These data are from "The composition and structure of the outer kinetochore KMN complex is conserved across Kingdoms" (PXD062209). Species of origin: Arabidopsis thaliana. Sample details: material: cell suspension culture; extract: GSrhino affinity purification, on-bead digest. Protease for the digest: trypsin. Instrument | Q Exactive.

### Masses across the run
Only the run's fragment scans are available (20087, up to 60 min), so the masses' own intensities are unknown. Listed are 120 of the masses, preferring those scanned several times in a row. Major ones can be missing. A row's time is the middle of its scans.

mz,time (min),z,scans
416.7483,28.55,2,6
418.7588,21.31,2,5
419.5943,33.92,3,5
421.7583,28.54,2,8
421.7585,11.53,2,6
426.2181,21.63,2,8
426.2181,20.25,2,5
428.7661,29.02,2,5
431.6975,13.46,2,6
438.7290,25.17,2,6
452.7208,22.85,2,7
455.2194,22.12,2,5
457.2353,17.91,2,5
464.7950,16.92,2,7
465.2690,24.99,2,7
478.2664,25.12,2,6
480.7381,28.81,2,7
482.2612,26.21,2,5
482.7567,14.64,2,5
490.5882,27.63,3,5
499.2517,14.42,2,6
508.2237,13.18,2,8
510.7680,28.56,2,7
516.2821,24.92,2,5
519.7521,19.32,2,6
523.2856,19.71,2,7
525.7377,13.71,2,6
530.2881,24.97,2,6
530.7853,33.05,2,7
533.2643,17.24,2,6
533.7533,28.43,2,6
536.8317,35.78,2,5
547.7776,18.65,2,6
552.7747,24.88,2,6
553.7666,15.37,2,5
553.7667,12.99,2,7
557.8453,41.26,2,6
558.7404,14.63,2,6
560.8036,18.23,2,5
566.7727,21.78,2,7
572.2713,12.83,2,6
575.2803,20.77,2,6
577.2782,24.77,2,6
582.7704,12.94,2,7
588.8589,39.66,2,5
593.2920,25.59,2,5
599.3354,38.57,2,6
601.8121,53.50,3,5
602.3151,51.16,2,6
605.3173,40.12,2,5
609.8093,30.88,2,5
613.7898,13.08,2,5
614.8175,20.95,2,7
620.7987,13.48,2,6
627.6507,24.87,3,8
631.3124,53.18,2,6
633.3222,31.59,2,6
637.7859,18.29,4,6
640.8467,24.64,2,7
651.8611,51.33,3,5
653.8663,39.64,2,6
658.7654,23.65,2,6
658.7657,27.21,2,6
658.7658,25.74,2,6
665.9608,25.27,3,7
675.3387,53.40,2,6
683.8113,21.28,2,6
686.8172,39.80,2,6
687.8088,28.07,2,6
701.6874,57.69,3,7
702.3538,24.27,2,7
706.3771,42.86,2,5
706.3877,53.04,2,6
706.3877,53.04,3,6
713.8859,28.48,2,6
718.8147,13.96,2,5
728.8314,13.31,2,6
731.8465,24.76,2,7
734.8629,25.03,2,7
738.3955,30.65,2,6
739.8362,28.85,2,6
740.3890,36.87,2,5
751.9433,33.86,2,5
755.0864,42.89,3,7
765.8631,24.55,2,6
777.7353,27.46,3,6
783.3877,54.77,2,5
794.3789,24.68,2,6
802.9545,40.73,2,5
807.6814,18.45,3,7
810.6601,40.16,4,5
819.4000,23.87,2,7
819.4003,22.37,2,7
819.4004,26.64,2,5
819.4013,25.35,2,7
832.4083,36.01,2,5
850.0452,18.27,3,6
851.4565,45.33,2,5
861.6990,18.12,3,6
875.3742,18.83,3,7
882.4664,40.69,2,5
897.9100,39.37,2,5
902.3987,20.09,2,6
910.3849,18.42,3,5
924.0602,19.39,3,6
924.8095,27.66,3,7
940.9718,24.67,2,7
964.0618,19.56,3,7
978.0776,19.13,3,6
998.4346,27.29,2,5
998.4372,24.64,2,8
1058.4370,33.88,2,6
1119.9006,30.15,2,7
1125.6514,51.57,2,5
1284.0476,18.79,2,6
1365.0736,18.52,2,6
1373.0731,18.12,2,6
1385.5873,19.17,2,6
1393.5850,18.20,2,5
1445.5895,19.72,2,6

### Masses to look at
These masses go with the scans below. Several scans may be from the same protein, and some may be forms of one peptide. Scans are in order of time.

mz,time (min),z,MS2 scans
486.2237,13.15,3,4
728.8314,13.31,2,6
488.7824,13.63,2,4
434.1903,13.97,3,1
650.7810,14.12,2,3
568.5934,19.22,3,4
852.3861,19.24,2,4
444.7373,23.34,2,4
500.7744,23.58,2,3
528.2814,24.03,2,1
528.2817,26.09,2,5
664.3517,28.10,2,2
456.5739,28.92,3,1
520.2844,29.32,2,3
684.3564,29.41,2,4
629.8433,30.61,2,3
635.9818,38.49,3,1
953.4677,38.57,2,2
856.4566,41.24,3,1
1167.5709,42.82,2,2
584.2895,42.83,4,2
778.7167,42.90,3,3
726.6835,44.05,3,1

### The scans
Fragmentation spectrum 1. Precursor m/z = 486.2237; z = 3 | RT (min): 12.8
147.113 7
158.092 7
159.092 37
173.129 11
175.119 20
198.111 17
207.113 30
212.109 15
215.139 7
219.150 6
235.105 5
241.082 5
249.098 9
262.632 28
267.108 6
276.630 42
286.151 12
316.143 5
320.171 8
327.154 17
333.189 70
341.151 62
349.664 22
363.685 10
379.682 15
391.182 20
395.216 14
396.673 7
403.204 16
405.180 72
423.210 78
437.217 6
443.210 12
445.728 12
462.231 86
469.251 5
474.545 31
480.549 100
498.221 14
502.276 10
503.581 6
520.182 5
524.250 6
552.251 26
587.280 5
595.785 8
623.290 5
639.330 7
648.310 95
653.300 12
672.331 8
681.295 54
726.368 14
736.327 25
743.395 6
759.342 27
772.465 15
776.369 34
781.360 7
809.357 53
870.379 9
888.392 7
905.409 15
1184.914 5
Peptide call: REHEEQWEGTR - 99%
Peak annotations:
158.092  y1-NH3
159.092  immonium W
175.119  y1
212.109  b3^2
249.098  internal EH-H2O
267.108  internal EH
276.630  b4^2
286.151  b2
316.143  y5-NH3^2
333.189  y3
341.151  b5^2
379.682  y6-H2O^2
395.216  a3
405.180  b6^2
423.210  b3
462.231  y4
480.549  parent-NH3^3
498.221  b7^2
552.251  b4
648.310  y5
653.300  a5
681.295  b5
759.342  y6-NH3
776.369  y6
781.360  a6
809.357  b6
888.392  y7-NH3
905.409  y7

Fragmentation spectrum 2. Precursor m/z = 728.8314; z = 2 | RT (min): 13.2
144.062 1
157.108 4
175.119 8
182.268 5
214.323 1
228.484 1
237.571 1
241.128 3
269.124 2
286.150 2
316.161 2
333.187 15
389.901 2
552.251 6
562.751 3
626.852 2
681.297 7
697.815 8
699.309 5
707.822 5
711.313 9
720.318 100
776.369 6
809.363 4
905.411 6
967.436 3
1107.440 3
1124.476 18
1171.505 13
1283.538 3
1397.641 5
Same neutral mass as scan 1, in a different charge state and at about the same time. The peaks in common include scan 1's b2, b4, b5, b6, y1, y3, y6 and y7.
Peptide call: REHEEQWEGTR - 99%
Peak annotations:
157.108  y1-H2O
175.119  y1
269.124  b2-NH3
286.150  b2
316.161  y3-NH3
333.187  y3
552.251  b4
562.751  b8^2
681.297  b5
720.318  parent-NH3^2
776.369  y6
809.363  b6
905.411  y7
1107.440  b8-NH3
1124.476  b8
1171.505  y9
1283.538  y10-NH3

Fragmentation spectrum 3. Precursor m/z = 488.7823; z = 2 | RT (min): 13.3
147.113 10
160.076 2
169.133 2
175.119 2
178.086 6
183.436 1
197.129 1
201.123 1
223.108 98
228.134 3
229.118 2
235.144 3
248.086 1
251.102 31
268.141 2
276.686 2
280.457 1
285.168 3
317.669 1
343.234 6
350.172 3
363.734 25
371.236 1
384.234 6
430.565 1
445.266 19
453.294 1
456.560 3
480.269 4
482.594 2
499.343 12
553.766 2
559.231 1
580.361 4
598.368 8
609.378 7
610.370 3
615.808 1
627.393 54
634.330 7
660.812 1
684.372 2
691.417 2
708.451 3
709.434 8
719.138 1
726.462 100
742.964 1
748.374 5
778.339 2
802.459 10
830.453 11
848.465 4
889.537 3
Peptide call: SYVQRPVK - 99%
Peak annotations:
147.113  y1
169.133  internal PV-CO
197.129  internal PV
223.108  a2
228.134  internal VQ
251.102  b2
285.168  internal QR
317.669  b5^2
343.234  y3
350.172  b3
363.734  y6^2
384.234  internal VQR
445.266  y7^2
480.269  parent-NH3^2
610.370  y5-NH3
627.393  y5
634.330  b5
709.434  y6-NH3
726.462  y6
802.459  a7
830.453  b7

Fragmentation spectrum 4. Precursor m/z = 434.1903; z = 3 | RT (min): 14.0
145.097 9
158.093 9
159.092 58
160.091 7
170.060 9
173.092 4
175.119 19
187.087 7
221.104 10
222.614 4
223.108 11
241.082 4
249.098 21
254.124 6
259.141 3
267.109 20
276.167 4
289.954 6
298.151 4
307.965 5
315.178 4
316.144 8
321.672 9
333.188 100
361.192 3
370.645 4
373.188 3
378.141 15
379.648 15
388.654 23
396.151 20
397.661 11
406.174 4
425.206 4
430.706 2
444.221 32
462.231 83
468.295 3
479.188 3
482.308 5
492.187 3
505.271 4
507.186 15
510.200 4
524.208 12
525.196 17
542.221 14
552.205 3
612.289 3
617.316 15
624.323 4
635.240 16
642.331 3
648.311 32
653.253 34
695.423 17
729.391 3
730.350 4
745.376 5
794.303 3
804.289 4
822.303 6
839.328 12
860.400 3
Relative to scan 2, this peptide measures about 156.10 Da lighter. The peaks in common include that scan's y1 and y3. Moved by the same mass: scan 2's b4 to 396.151 (b3 here), b5 to 525.196 (b4 here), b6 to 653.253 (b5 here).
Peptide call: EHEEQWEGTR - 99%
Peak annotations:
158.093  y1-NH3
159.092  immonium W
175.119  y1
222.614  y4-H2O^2
223.108  y4-NH3^2
249.098  b2-H2O
259.141  y2-NH3
267.109  b2
276.167  y2
315.178  y3-H2O
316.144  y5-NH3^2
333.188  y3
378.141  b3-H2O
396.151  b3
444.221  y4-H2O
462.231  y4
507.186  b4-H2O
524.208  internal HEEQ
525.196  b4
635.240  b5-H2O
648.311  y5
653.253  b5
822.303  b6-NH3
839.328  b6

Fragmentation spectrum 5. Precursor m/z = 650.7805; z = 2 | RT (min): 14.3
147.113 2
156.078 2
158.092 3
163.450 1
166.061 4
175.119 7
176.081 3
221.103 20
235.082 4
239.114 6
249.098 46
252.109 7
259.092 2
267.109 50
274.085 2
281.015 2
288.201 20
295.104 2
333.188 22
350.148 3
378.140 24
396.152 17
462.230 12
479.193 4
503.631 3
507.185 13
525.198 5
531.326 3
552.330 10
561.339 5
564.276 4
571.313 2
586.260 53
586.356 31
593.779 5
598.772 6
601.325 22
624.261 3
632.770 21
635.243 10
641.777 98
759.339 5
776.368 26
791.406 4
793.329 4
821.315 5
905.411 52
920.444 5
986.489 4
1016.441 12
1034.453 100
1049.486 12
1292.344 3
The same neutral mass as scan 4, in a different charge state and at about the same time. Shared peaks include that scan's b2, b3, b4, y1, y3 and y4.
Peptide call: EHEEQWEGTR - 99%
Peak annotations:
158.092  y1-NH3
175.119  y1
239.114  a2
249.098  b2-H2O
259.092  internal EE
267.109  b2
333.188  y3
378.140  b3-H2O
396.152  b3
462.230  y4
507.185  b4-H2O
525.198  b4
586.260  y9^2
635.243  b5-H2O
641.777  parent-H2O^2
759.339  y6-NH3
776.368  y6
821.315  b6-H2O
905.411  y7
1016.441  y8-H2O
1034.453  y8

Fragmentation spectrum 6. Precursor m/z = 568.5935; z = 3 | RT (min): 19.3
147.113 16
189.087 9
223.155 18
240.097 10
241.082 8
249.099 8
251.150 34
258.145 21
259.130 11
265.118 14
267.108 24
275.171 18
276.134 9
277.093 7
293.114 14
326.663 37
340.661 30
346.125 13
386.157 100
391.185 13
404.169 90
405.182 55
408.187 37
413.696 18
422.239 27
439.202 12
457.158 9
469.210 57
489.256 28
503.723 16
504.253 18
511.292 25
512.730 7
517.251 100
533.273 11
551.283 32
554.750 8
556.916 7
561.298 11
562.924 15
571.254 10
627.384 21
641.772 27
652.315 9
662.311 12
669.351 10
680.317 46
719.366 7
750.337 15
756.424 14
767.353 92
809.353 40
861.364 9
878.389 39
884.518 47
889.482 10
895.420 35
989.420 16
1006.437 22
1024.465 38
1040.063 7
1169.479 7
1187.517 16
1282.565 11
Peptide call: HEHIYEQSEEFQK - 99%
Peak annotations:
147.113  y1
223.155  internal HI-CO
249.099  b2-H2O
251.150  internal HI
258.145  y2-NH3
259.130  b4^2
265.118  internal YE-CO
267.108  b2
275.171  y2
276.134  internal FQ
293.114  internal YE
340.661  b5^2
346.125  internal SEE
386.157  b3-H2O
404.169  b3
405.182  b6^2
422.239  y3
439.202  y7-H2O^2
469.210  b7^2
489.256  a4
503.723  b8-H2O^2
512.730  b8^2
517.251  b4
533.273  y4-H2O
551.283  y4
562.924  parent-NH3^3
641.772  b10^2
652.315  a5
662.311  b5-H2O
680.317  b5
750.337  y6-NH3
767.353  y6
809.353  b6
878.389  y7-NH3
895.420  y7
1006.437  b8-H2O
1187.517  y9

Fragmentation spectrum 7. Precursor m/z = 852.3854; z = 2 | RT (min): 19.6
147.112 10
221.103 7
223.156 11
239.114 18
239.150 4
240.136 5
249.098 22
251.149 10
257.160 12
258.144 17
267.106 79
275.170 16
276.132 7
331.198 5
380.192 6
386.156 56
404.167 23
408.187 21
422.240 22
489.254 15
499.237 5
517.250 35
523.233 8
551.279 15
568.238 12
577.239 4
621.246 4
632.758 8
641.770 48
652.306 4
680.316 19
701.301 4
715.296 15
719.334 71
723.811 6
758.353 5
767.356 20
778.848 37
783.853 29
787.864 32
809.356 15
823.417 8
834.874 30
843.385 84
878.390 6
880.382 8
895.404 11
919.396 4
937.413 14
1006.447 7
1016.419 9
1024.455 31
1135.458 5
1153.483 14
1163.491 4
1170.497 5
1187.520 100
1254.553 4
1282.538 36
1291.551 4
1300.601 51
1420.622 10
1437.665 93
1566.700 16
The same neutral mass as scan 6, at another charge and at about the same time. The peaks in common include that scan's b10^2, y1, y2, y3, y4, y6, y7 and y9.
Peptide call: HEHIYEQSEEFQK - 99%
Peak annotations:
147.112  y1
223.156  internal HI-CO
239.114  a2
249.098  b2-H2O
251.149  internal HI
257.160  y2-H2O
258.144  y2-NH3
267.106  b2
275.170  y2
276.132  internal FQ
380.192  internal EHI
386.156  b3-H2O
404.167  b3
422.240  y3
489.254  a4
499.237  b4-H2O
517.250  b4
551.279  y4
568.238  b9-H2O^2
577.239  b9^2
632.758  b10-H2O^2
641.770  b10^2
680.316  b5
715.296  b11^2
719.334  y11^2
767.356  y6
783.853  y12^2
809.356  b6
843.385  parent-H2O^2
878.390  y7-NH3
895.404  y7
919.396  b7-H2O
937.413  b7
1006.447  b8-H2O
1024.455  b8
1153.483  b9
1170.497  y9-NH3
1187.520  y9
1282.538  b10
1300.601  y10
1420.622  y11-NH3
1437.665  y11
1566.700  y12

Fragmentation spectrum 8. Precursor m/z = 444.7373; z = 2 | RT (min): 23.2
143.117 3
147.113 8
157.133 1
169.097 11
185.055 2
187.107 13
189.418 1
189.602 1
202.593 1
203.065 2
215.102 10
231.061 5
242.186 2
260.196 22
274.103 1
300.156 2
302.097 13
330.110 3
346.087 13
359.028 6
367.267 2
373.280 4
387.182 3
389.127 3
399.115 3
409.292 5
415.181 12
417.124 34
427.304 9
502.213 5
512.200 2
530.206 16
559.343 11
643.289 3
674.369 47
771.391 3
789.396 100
Peptide call: VDDDAILK - 99%
Peak annotations:
147.113  y1
187.107  a2
203.065  internal DD-CO
215.102  b2
231.061  internal DD
242.186  y2-H2O
260.196  y2
300.156  internal DAI
302.097  internal DDA
346.087  internal DDD
373.280  y3
415.181  internal DDAI
417.124  internal DDDA
559.343  y5
674.369  y6
771.391  y7-H2O
789.396  y7

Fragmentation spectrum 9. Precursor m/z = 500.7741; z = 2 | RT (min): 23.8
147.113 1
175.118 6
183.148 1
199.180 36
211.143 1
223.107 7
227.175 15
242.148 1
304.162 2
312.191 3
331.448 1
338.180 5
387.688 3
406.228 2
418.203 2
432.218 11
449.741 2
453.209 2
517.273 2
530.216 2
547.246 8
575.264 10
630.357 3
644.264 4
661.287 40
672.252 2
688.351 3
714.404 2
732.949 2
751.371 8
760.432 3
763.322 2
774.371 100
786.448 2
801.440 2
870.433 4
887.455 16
Peptide call: LLLNDQER - 99%
Peak annotations:
175.118  y1
199.180  a2
227.175  b2
304.162  y2
387.688  y6^2
432.218  y3
530.216  y4-NH3
547.246  y4
644.264  y5-NH3
661.287  y5
774.371  y6
870.433  y7-NH3
887.455  y7

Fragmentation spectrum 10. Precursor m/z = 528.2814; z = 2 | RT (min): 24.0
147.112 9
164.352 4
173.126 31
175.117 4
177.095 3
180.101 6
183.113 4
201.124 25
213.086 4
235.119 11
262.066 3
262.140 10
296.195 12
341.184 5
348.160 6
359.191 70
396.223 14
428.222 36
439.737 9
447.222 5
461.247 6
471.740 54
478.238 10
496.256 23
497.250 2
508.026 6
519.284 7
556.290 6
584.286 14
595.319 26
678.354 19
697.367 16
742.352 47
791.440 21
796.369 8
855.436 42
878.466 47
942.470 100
Peptide call: ISLM[Oxidation]VHPDK - 99%
Peak annotations:
147.112  y1
173.126  a2
183.113  b2-H2O
201.124  b2
213.086  internal PD
235.119  internal HP
262.140  y2
296.195  b3-H2O
341.184  y3-H2O
348.160  internal SLM[Oxidation]
359.191  y3
396.223  y7-CH4SO^2
428.222  y7^2
439.737  y8-CH4SO^2
461.247  b4
471.740  y8^2
478.238  y4-H2O
496.256  y4
497.250  internal LM[Oxidation]VH
595.319  y5
678.354  y6-CH4SO
697.367  b6
742.352  y6
791.440  y7-CH4SO
855.436  y7
878.466  y8-CH4SO
942.470  y8

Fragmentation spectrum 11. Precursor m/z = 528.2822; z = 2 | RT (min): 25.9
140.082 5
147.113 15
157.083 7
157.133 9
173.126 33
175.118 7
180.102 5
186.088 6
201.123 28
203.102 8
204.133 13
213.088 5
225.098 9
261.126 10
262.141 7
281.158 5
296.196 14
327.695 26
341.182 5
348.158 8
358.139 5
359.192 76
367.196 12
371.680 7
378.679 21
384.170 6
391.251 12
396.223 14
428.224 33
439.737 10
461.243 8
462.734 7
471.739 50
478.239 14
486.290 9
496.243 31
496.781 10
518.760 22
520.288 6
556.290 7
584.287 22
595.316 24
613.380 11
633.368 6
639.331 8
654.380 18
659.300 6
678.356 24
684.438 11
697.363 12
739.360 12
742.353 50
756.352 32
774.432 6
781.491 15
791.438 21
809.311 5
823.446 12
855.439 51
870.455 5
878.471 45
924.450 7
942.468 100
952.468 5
Same precursor as scan 10, but 2 min later. The peaks in common include scan 10's y2, y3, y5, y6, y7, y7^2, y8 and y8^2.
Peptide call: ISLM[Oxidation]VHPDK - 99%
Peak annotations:
147.113  y1
173.126  a2
201.123  b2
213.088  internal PD
261.126  internal LM[Oxidation]
262.141  y2
296.196  b3-H2O
341.182  y3-H2O
348.158  internal SLM[Oxidation]
359.192  y3
371.680  y6^2
384.170  internal M[Oxidation]VH
396.223  y7-CH4SO^2
428.224  y7^2
439.737  y8-CH4SO^2
461.243  b4
462.734  y8-H2O^2
471.739  y8^2
478.239  y4-H2O
595.316  y5
633.368  b6-CH4SO
678.356  y6-CH4SO
697.363  b6
742.353  y6
791.438  y7-CH4SO
855.439  y7
878.471  y8-CH4SO
924.450  y8-H2O
942.468  y8

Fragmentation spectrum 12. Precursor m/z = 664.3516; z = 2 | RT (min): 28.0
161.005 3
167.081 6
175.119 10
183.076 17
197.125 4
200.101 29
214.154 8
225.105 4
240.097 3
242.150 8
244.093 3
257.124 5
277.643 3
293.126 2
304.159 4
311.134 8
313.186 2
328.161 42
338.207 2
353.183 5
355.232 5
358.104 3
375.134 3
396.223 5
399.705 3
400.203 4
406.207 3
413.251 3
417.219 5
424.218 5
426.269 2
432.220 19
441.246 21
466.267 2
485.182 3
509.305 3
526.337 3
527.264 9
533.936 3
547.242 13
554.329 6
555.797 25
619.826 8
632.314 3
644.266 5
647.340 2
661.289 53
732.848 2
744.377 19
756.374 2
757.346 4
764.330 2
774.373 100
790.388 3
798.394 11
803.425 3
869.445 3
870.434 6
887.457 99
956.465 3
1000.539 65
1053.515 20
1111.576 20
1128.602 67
Against scan 9, the neutral mass is about 327.15 Da heavier. Recurring here: that scan's y1, y2, y3, y4, y5, y6 and y7. Shifted by that mass: that scan's b2 to 554.329 (b5 here).
Peptide call: AQQLLLNDQER - 99%
Peak annotations:
175.119  y1
183.076  b2-NH3
200.101  b2
214.154  internal QL-CO
242.150  internal QL
244.093  internal DQ
257.124  internal QQ
304.159  y2
311.134  b3-NH3
328.161  b3
355.232  internal QLL
413.251  a4
424.218  b4-NH3
432.220  y3
441.246  b4
526.337  a5
547.242  y4
554.329  b5
555.797  y9-H2O^2
619.826  y10-H2O^2
644.266  y5-NH3
661.289  y5
757.346  y6-NH3
774.373  y6
869.445  y7-H2O
870.434  y7-NH3
887.457  y7
1000.539  y8
1111.576  y9-NH3
1128.602  y9

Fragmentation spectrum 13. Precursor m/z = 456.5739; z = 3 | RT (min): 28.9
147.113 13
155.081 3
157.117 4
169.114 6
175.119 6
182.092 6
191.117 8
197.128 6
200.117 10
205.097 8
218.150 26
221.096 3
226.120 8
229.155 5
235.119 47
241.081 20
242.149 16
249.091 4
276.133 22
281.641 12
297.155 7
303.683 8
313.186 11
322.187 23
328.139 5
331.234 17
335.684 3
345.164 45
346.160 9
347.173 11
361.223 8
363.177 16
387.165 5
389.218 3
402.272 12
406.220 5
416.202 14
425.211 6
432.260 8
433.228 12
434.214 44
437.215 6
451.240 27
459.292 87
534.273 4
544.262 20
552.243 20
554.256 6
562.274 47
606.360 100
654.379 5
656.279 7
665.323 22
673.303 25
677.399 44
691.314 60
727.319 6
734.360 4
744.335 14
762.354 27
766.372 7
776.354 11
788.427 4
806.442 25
Peptide call: HPQAQEAFGALAK - 99%
Peak annotations:
147.113  y1
182.092  b3^2
205.097  internal FG
218.150  y2
226.120  internal PQ
235.119  b2
242.149  internal GAL
276.133  internal AFG
281.641  b5^2
297.155  internal PQA
303.683  y6^2
313.186  internal GALA
331.234  y3
345.164  b3-H2O
346.160  b6^2
347.173  internal AFGA
363.177  b3
389.218  internal FGAL
402.272  y4
406.220  a4
416.202  b4-H2O
425.211  internal PQAQ
434.214  b4
459.292  y5
544.262  b5-H2O
554.256  internal PQAQE
562.274  b5
606.360  y6
673.303  b6-H2O
677.399  y7
691.314  b6
734.360  a7
744.335  b7-H2O
762.354  b7
788.427  y8-H2O
806.442  y8

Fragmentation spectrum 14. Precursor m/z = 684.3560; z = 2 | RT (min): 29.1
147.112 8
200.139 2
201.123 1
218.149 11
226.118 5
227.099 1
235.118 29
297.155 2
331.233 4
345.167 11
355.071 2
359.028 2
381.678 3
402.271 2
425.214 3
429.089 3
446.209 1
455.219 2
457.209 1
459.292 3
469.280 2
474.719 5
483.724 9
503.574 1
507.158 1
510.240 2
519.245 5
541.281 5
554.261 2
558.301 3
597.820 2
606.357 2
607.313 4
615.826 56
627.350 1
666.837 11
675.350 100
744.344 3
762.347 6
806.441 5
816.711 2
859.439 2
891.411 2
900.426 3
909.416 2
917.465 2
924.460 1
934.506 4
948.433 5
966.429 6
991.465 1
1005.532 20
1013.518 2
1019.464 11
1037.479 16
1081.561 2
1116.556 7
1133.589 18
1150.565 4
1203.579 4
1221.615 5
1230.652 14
The same neutral mass as scan 13, in a different charge state and at about the same time. The peaks in common include scan 13's b7, y1, y2, y3, y4, y5, y6 and y8.
Peptide call: HPQAQEAFGALAK - 99%
Peak annotations:
147.112  y1
200.139  y2-H2O
201.123  y2-NH3
218.149  y2
226.118  internal PQ
235.118  b2
297.155  internal PQA
331.233  y3
345.167  b3-H2O
381.678  b7^2
402.271  y4
425.214  internal PQAQ
446.209  b8-H2O^2
455.219  b8^2
459.292  y5
474.719  b9-H2O^2
483.724  b9^2
510.240  b10-H2O^2
519.245  b10^2
558.301  y11-H2O^2
606.357  y6
607.313  y12-NH3^2
615.826  y12^2
675.350  parent-H2O^2
744.344  b7-H2O
762.347  b7
806.441  y8
891.411  b8-H2O
909.416  b8
917.465  y9-NH3
934.506  y9
948.433  b9-H2O
966.429  b9
1005.532  y10
1019.464  b10-H2O
1037.479  b10
1116.556  y11-NH3
1133.589  y11
1150.565  b11
1203.579  b12-H2O
1221.615  b12
1230.652  y12

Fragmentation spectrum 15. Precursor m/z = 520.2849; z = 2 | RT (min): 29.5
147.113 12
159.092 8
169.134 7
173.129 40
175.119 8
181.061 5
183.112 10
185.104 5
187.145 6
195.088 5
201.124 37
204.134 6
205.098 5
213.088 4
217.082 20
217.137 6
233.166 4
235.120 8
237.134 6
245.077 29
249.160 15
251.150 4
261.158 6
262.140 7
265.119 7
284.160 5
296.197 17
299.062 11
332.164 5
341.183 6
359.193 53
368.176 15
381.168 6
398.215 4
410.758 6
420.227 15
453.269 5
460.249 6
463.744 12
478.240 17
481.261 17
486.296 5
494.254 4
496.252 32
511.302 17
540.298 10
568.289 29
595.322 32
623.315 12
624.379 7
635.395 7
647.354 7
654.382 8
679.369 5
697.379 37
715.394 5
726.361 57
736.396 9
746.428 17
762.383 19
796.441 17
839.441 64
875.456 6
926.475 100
Against scan 10, the neutral mass is about 15.99 Da lighter. Recurring here: scan 10's b2, y1, y2, y3, y4 and y5. Moved by the same mass, divided by the ion's charge: that scan's y6 to 726.361, y7 to 839.441, y7^2 to 420.227, y8 to 926.475, y8^2 to 463.744.
Peptide call: ISLMVHPDK - 99%
Peak annotations:
147.113  y1
173.129  a2
183.112  b2-H2O
201.124  b2
213.088  internal PD
235.120  internal HP
237.134  internal VH
262.140  y2
296.197  b3-H2O
332.164  internal SLM
341.183  y3-H2O
359.193  y3
368.176  internal MVH
420.227  y7^2
463.744  y8^2
478.240  y4-H2O
481.261  internal LMVH
496.252  y4
595.322  y5
726.361  y6
839.441  y7
926.475  y8

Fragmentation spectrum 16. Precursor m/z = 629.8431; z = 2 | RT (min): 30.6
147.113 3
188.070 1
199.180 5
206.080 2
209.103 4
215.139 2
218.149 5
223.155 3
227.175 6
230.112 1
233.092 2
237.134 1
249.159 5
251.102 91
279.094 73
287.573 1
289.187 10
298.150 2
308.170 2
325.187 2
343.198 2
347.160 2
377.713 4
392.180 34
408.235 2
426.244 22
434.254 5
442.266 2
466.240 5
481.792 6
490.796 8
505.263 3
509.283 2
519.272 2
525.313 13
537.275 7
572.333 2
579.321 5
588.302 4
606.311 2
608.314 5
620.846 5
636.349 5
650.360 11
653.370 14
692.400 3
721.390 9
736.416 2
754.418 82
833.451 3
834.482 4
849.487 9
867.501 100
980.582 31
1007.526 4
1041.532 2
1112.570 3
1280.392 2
Peptide call: DYILTQVHAAK - 99%
Peak annotations:
147.113  y1
199.180  internal IL-CO
209.103  internal HA
215.139  internal LT
218.149  y2
227.175  internal IL
230.112  internal TQ
237.134  internal VH
251.102  a2
279.094  b2
289.187  y3
308.170  internal VHA
325.187  internal LTQ-H2O
343.198  internal LTQ
377.713  y7^2
392.180  b3
408.235  y4-H2O
426.244  y4
434.254  y8^2
442.266  internal LTQV
466.240  internal TQVH
481.792  y9-H2O^2
490.796  y9^2
505.263  b4
525.313  y5
572.333  y10^2
588.302  b5-H2O
606.311  b5
636.349  y6-NH3
653.370  y6
754.418  y7
849.487  y8-H2O
867.501  y8
980.582  y9
1041.532  b9
1112.570  b10

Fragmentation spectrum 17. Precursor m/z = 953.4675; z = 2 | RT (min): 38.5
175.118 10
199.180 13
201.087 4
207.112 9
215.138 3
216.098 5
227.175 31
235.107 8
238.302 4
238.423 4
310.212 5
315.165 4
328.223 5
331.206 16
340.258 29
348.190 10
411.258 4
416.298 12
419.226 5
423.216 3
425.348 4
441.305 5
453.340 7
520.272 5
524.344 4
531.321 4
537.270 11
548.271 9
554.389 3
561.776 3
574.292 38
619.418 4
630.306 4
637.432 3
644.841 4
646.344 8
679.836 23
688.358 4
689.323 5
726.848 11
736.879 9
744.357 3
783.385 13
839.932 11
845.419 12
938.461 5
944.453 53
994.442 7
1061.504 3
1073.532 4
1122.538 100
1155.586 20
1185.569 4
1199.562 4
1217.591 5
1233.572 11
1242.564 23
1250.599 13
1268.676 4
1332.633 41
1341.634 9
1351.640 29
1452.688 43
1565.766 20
Peptide call: SFLAEVGEVERDNEVGR - 99%
Peak annotations:
175.118  y1
207.112  a2
235.107  b2
331.206  y3
348.190  b3
419.226  b4
520.272  a5
537.270  y9^2
548.271  b5
574.292  y5
630.306  y11^2
679.836  y12^2
689.323  y6
744.357  y13^2
845.419  y7
944.453  parent-H2O^2
1061.504  b10
1073.532  y9
1242.564  y11-NH3
1332.633  b12
1341.634  y12-NH3

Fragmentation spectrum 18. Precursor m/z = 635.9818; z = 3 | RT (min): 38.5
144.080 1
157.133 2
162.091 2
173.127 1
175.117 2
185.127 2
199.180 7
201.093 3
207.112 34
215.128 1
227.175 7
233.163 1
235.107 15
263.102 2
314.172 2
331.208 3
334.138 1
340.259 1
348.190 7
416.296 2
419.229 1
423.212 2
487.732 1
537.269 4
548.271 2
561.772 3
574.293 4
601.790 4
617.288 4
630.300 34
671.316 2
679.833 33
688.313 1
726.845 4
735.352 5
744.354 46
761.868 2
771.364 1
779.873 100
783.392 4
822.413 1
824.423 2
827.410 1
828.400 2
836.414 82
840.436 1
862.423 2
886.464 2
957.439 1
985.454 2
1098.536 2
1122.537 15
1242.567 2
The same neutral mass as scan 17, at another charge and at about the same time. Shared peaks include scan 17's b5, y1, y3, y5, y9^2, y11^2, y12^2 and y13^2.
Peptide call: SFLAEVGEVERDNEVGR - 99%
Peak annotations:
157.133  internal LA-CO
175.117  y1
185.127  internal LA
207.112  a2
235.107  b2
314.172  internal LAE
331.208  y3
348.190  b3
419.229  b4
423.212  y7^2
487.732  y8^2
537.269  y9^2
548.271  b5
574.293  y5
601.790  y10^2
630.300  y11^2
679.833  y12^2
735.352  y13-H2O^2
744.354  y13^2
771.364  y14-NH3^2
779.873  y14^2
827.410  y7-H2O
828.400  y7-NH3
836.414  y15^2
957.439  y8-NH3
1242.567  y11-NH3

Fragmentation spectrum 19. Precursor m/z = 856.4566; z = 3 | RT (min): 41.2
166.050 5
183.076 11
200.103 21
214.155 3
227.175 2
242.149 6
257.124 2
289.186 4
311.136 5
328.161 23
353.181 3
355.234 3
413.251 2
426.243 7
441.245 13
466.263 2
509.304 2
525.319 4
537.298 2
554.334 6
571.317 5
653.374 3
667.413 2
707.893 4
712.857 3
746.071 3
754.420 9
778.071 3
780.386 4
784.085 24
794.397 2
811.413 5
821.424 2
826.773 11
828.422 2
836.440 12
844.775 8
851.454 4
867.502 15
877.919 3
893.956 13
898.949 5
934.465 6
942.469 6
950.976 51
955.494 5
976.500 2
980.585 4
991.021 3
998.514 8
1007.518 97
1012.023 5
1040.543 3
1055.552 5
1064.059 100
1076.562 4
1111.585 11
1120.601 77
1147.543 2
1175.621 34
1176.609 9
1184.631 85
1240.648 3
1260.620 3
Against scan 12, the neutral mass is about 1239.66 Da heavier. The peaks in common include that scan's b2, b3, b4 and b5.
Peptide call: AQQLLLNDQERDYILTQVHAAK - 99%
Peak annotations:
183.076  b2-NH3
200.103  b2
214.155  internal QL-CO
227.175  internal LL
242.149  internal QL
257.124  internal QQ
289.186  y3
311.136  b3-NH3
328.161  b3
355.234  internal QLL
413.251  a4
426.243  y4
441.245  b4
525.319  y5
537.298  b5-NH3
554.334  b5
653.374  y6
667.413  b6
707.893  y12^2
712.857  b12^2
754.420  y7
794.397  b13^2
836.440  y14^2
867.502  y8
893.956  y15^2
942.469  y16-NH3^2
950.976  y16^2
980.585  y9
998.514  y17-H2O^2
1007.518  y17^2
1055.552  y18-NH3^2
1064.059  y18^2
1111.585  y19-H2O^2
1120.601  y19^2
1175.621  b20^2
1184.631  y20^2

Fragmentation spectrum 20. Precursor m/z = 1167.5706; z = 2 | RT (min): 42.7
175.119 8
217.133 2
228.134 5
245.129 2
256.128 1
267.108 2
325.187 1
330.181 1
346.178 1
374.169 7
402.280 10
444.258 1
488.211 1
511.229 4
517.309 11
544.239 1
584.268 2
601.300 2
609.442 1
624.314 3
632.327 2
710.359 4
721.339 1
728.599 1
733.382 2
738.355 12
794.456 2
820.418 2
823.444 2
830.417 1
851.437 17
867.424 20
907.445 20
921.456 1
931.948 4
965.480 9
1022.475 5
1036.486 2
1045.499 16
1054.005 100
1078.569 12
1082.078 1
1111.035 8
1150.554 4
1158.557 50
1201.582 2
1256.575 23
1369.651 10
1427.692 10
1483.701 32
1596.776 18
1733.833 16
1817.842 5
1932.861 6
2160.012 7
Peptide call: LNPFEHLNLSFDSSTDDVKR - 99%
Peak annotations:
175.119  y1
217.133  internal PF-CO
228.134  b2
245.129  internal PF
267.108  internal EH
325.187  b3
374.169  internal PFE
402.280  y3
488.211  internal NPFE
511.229  internal PFEH
517.309  y4
584.268  b5-NH3
601.300  b5
624.314  internal PFEHL
632.327  y5
710.359  a6
721.339  b6-NH3
733.382  y6
738.355  b6
820.418  y7
823.444  a7
851.437  b7
867.424  y15^2
907.445  y8
931.948  y16^2
965.480  b8
1022.475  y9
1045.499  y18-NH3^2
1054.005  y18^2
1078.569  b9
1111.035  y19^2
1158.557  parent-H2O^2
1256.575  y11
1369.651  y12
1427.692  b12
1483.701  y13
1596.776  y14
1733.833  y15
1817.842  b16
1932.861  b17
2160.012  b19

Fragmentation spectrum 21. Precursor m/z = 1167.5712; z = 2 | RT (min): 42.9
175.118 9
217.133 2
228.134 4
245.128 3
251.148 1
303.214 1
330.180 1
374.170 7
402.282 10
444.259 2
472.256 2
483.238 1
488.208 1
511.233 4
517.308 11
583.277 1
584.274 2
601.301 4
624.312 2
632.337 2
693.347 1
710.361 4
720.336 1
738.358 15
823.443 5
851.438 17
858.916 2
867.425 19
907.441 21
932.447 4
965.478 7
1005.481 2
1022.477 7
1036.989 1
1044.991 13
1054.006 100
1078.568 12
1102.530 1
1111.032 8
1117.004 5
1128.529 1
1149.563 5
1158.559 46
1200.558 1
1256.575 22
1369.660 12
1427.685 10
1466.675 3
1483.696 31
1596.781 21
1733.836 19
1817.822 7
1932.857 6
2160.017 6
Same precursor as scan 20 and at about the same time. Recurring here: that scan's y11, y12, y13, y14, y15, y15^2, y18^2 and y19^2.
Peptide call: LNPFEHLNLSFDSSTDDVKR - 99%
Peak annotations:
175.118  y1
217.133  internal PF-CO
228.134  b2
245.128  internal PF
251.148  internal HL
303.214  y2
374.170  internal PFE
402.282  y3
444.259  a4
472.256  b4
511.233  internal PFEH
517.308  y4
584.274  b5-NH3
601.301  b5
624.312  internal PFEHL
632.337  y5
710.361  a6
720.336  b6-H2O
738.358  b6
823.443  a7
851.438  b7
858.916  y15-NH3^2
867.425  y15^2
907.441  y8
965.478  b8
1005.481  y17^2
1022.477  y9
1044.991  y18-H2O^2
1054.006  y18^2
1078.568  b9
1111.032  y19^2
1158.559  parent-H2O^2
1256.575  y11
1369.660  y12
1427.685  b12
1466.675  y13-NH3
1483.696  y13
1596.781  y14
1733.836  y15
1817.822  b16
1932.857  b17
2160.017  b19

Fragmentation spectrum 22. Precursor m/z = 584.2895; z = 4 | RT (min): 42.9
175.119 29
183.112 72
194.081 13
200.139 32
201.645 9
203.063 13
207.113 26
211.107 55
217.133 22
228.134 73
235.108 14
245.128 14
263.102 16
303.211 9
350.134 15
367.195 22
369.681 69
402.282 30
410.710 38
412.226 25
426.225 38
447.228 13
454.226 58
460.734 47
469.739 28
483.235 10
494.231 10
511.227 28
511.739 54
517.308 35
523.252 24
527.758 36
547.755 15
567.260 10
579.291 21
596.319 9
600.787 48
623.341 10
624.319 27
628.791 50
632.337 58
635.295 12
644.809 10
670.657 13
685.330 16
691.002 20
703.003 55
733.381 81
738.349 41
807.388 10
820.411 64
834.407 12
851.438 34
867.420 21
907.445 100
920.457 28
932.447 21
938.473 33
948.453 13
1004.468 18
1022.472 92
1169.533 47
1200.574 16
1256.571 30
The same neutral mass as scan 21, in a different charge state and at about the same time. The peaks in common include that scan's y2, y3, y4, y5, y8, y9, y11 and y15^2.
Peptide call: LNPFEHLNLSFDSSTDDVKR - 99%
Peak annotations:
175.119  y1
200.139  a2
201.645  y3^2
207.113  internal SF-CO
211.107  b2-NH3
228.134  b2
235.108  internal SF
245.128  y6^3
263.102  internal FD
303.211  y2
350.134  internal SFD
367.195  y6^2
369.681  b6^2
402.282  y3
410.710  y7^2
426.225  b7^2
454.226  y8^2
494.231  internal EHLN
511.227  internal PFEH
511.739  y9^2
517.308  y4
628.791  y11^2
632.337  y5
670.657  y17^3
685.330  y12^2
703.003  y18^3
733.381  y6
738.349  b6
820.411  y7
834.407  b7-NH3
851.438  b7
867.420  y15^2
907.445  y8
948.453  b8-NH3
1004.468  y9-H2O
1022.472  y9
1169.533  y10
1256.571  y11

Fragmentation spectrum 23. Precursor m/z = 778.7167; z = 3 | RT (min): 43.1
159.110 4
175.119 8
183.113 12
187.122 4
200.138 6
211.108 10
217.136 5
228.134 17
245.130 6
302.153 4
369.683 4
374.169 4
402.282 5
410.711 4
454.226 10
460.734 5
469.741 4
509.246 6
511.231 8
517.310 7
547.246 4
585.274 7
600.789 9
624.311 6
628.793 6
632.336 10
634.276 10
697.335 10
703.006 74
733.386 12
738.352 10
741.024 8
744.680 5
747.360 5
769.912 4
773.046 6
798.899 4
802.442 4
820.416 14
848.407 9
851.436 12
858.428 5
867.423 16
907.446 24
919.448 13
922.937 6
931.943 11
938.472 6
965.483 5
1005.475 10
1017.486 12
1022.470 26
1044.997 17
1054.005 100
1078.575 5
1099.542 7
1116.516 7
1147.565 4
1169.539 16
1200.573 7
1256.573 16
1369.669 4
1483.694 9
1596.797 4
The same neutral mass as scan 21, in a different charge state and at about the same time. The peaks in common include scan 21's y9, y11, y12, y13, y14, y15^2, y17^2 and y18^2.
Peptide call: LNPFEHLNLSFDSSTDDVKR - 99%
Peak annotations:
175.119  y1
200.138  a2
211.108  b2-NH3
228.134  b2
245.130  internal PF
369.683  b6^2
374.169  internal PFE
402.282  y3
410.711  y7^2
454.226  y8^2
511.231  internal PFEH
517.310  y4
585.274  y10^2
624.311  internal PFEHL
628.793  y11^2
632.336  y5
703.006  y18^3
733.386  y6
738.352  b6
741.024  y19^3
773.046  parent-NH3^3
798.899  y14^2
820.416  y7
851.436  b7
858.428  y15-H2O^2
867.423  y15^2
907.446  y8
922.937  y16-H2O^2
931.943  y16^2
965.483  b8
1005.475  y17^2
1022.470  y9
1044.997  y18-H2O^2
1054.005  y18^2
1078.575  b9
1169.539  y10
1256.573  y11
1369.669  y12
1483.694  y13
1596.797  y14

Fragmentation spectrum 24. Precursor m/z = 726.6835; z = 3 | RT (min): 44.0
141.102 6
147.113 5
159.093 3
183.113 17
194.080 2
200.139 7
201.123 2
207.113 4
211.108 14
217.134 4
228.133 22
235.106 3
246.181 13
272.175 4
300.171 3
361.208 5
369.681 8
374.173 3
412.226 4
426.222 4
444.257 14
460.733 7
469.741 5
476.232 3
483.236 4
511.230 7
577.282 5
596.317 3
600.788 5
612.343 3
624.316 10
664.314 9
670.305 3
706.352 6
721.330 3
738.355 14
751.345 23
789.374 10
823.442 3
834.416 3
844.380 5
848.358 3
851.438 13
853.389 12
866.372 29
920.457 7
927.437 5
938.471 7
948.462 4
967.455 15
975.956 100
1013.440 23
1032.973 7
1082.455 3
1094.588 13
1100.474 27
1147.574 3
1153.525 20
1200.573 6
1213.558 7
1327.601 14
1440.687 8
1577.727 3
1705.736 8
Relative to scan 20, the neutral mass is about 156.10 Da lighter. Recurring here: that scan's b2, b6 and b7. Moved by the same mass: that scan's y3 to 246.181 (y2 here), y4 to 361.208 (y3 here), y5 to 476.232 (y4 here), y6 to 577.282 (y5 here), y7 to 664.314 (y6 here).
Peptide call: LNPFEHLNLSFDSSTDDVK - 99%
Peak annotations:
147.113  y1
183.113  internal LS-H2O
200.139  a2
201.123  internal LS
207.113  internal SF-CO
211.108  b2-NH3
228.133  b2
235.106  internal SF
246.181  y2
361.208  y3
369.681  b6^2
374.173  internal PFE
426.222  b7^2
476.232  y4
511.230  internal PFEH
577.282  y5
624.316  internal PFEHL
664.314  y6
721.330  b6-NH3
738.355  b6
751.345  y7
789.374  y14^2
823.442  a7
834.416  b7-NH3
848.358  y8-H2O
851.438  b7
866.372  y8
927.437  y16^2
948.462  b8-NH3
975.956  y17^2
1013.440  y9
1032.973  y18^2
1082.455  y10-H2O
1100.474  y10
1213.558  y11
1327.601  y12
1440.687  y13
1577.727  y14
Further peaks fit a co-eluting peptide: LWGENFFDPATR [z=2] - b2 300.171, y4 444.257, y6 706.352, y8 967.455, y10 1153.525

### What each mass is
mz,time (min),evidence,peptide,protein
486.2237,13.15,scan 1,REHEEQWEGTR,Chaperone DnaJ-domain superfamily protein (Q9C580)
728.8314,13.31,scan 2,REHEEQWEGTR,Chaperone DnaJ-domain superfamily protein (Q9C580)
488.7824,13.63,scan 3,SYVQRPVK,Chaperone DnaJ-domain superfamily protein (Q9C580)
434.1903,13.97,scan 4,EHEEQWEGTR,Chaperone DnaJ-domain superfamily protein (Q9C580)
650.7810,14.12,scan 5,EHEEQWEGTR,Chaperone DnaJ-domain superfamily protein (Q9C580)
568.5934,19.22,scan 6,HEHIYEQSEEFQK,Chaperone DnaJ-domain superfamily protein (Q9C580)
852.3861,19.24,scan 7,HEHIYEQSEEFQK,Chaperone DnaJ-domain superfamily protein (Q9C580)
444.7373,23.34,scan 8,VDDDAILK,Chaperone DnaJ-domain superfamily protein (Q9C580)
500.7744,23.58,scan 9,LLLNDQER,Chaperone DnaJ-domain superfamily protein (Q9C580)
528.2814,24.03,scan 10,ISLM[Oxidation]VHPDK,Chaperone DnaJ-domain superfamily protein (Q9C580)
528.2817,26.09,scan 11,ISLM[Oxidation]VHPDK,Chaperone DnaJ-domain superfamily protein (Q9C580)
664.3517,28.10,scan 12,AQQLLLNDQER,Chaperone DnaJ-domain superfamily protein (Q9C580)
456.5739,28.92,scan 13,HPQAQEAFGALAK,Chaperone DnaJ-domain superfamily protein (Q9C580)
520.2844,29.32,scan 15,ISLMVHPDK,Chaperone DnaJ-domain superfamily protein (Q9C580)
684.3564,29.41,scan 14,HPQAQEAFGALAK,Chaperone DnaJ-domain superfamily protein (Q9C580)
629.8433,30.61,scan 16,DYILTQVHAAK,Chaperone DnaJ-domain superfamily protein (Q9C580)
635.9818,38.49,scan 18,SFLAEVGEVERDNEVGR,Chaperone DnaJ-domain superfamily protein (Q9C580)
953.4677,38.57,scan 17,SFLAEVGEVERDNEVGR,Chaperone DnaJ-domain superfamily protein (Q9C580)
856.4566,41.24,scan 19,AQQLLLNDQERDYILTQVHAAK,Chaperone DnaJ-domain superfamily protein (Q9C580)
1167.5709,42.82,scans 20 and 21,LNPFEHLNLSFDSSTDDVKR,Chaperone DnaJ-domain superfamily protein (Q9C580)
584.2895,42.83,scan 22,LNPFEHLNLSFDSSTDDVKR,Chaperone DnaJ-domain superfamily protein (Q9C580)
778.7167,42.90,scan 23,LNPFEHLNLSFDSSTDDVKR,Chaperone DnaJ-domain superfamily protein (Q9C580)
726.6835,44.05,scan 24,LNPFEHLNLSFDSSTDDVK,Chaperone DnaJ-domain superfamily protein (Q9C580)

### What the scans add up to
- Scans 1, 2, 3, 4, 5, 6, 7, 8, 9, 10, 11, 12, 13, 14, 15, 16, 17, 18, 19, 20, 21, 22, 23 and 24: 14 peptides of Chaperone DnaJ-domain superfamily protein (At5g22080, Q9C580). These scans cover residues 6-30, 37-56, 61-69, 72-106, 134-146, 192-202 and 237-244 of its 246 residues.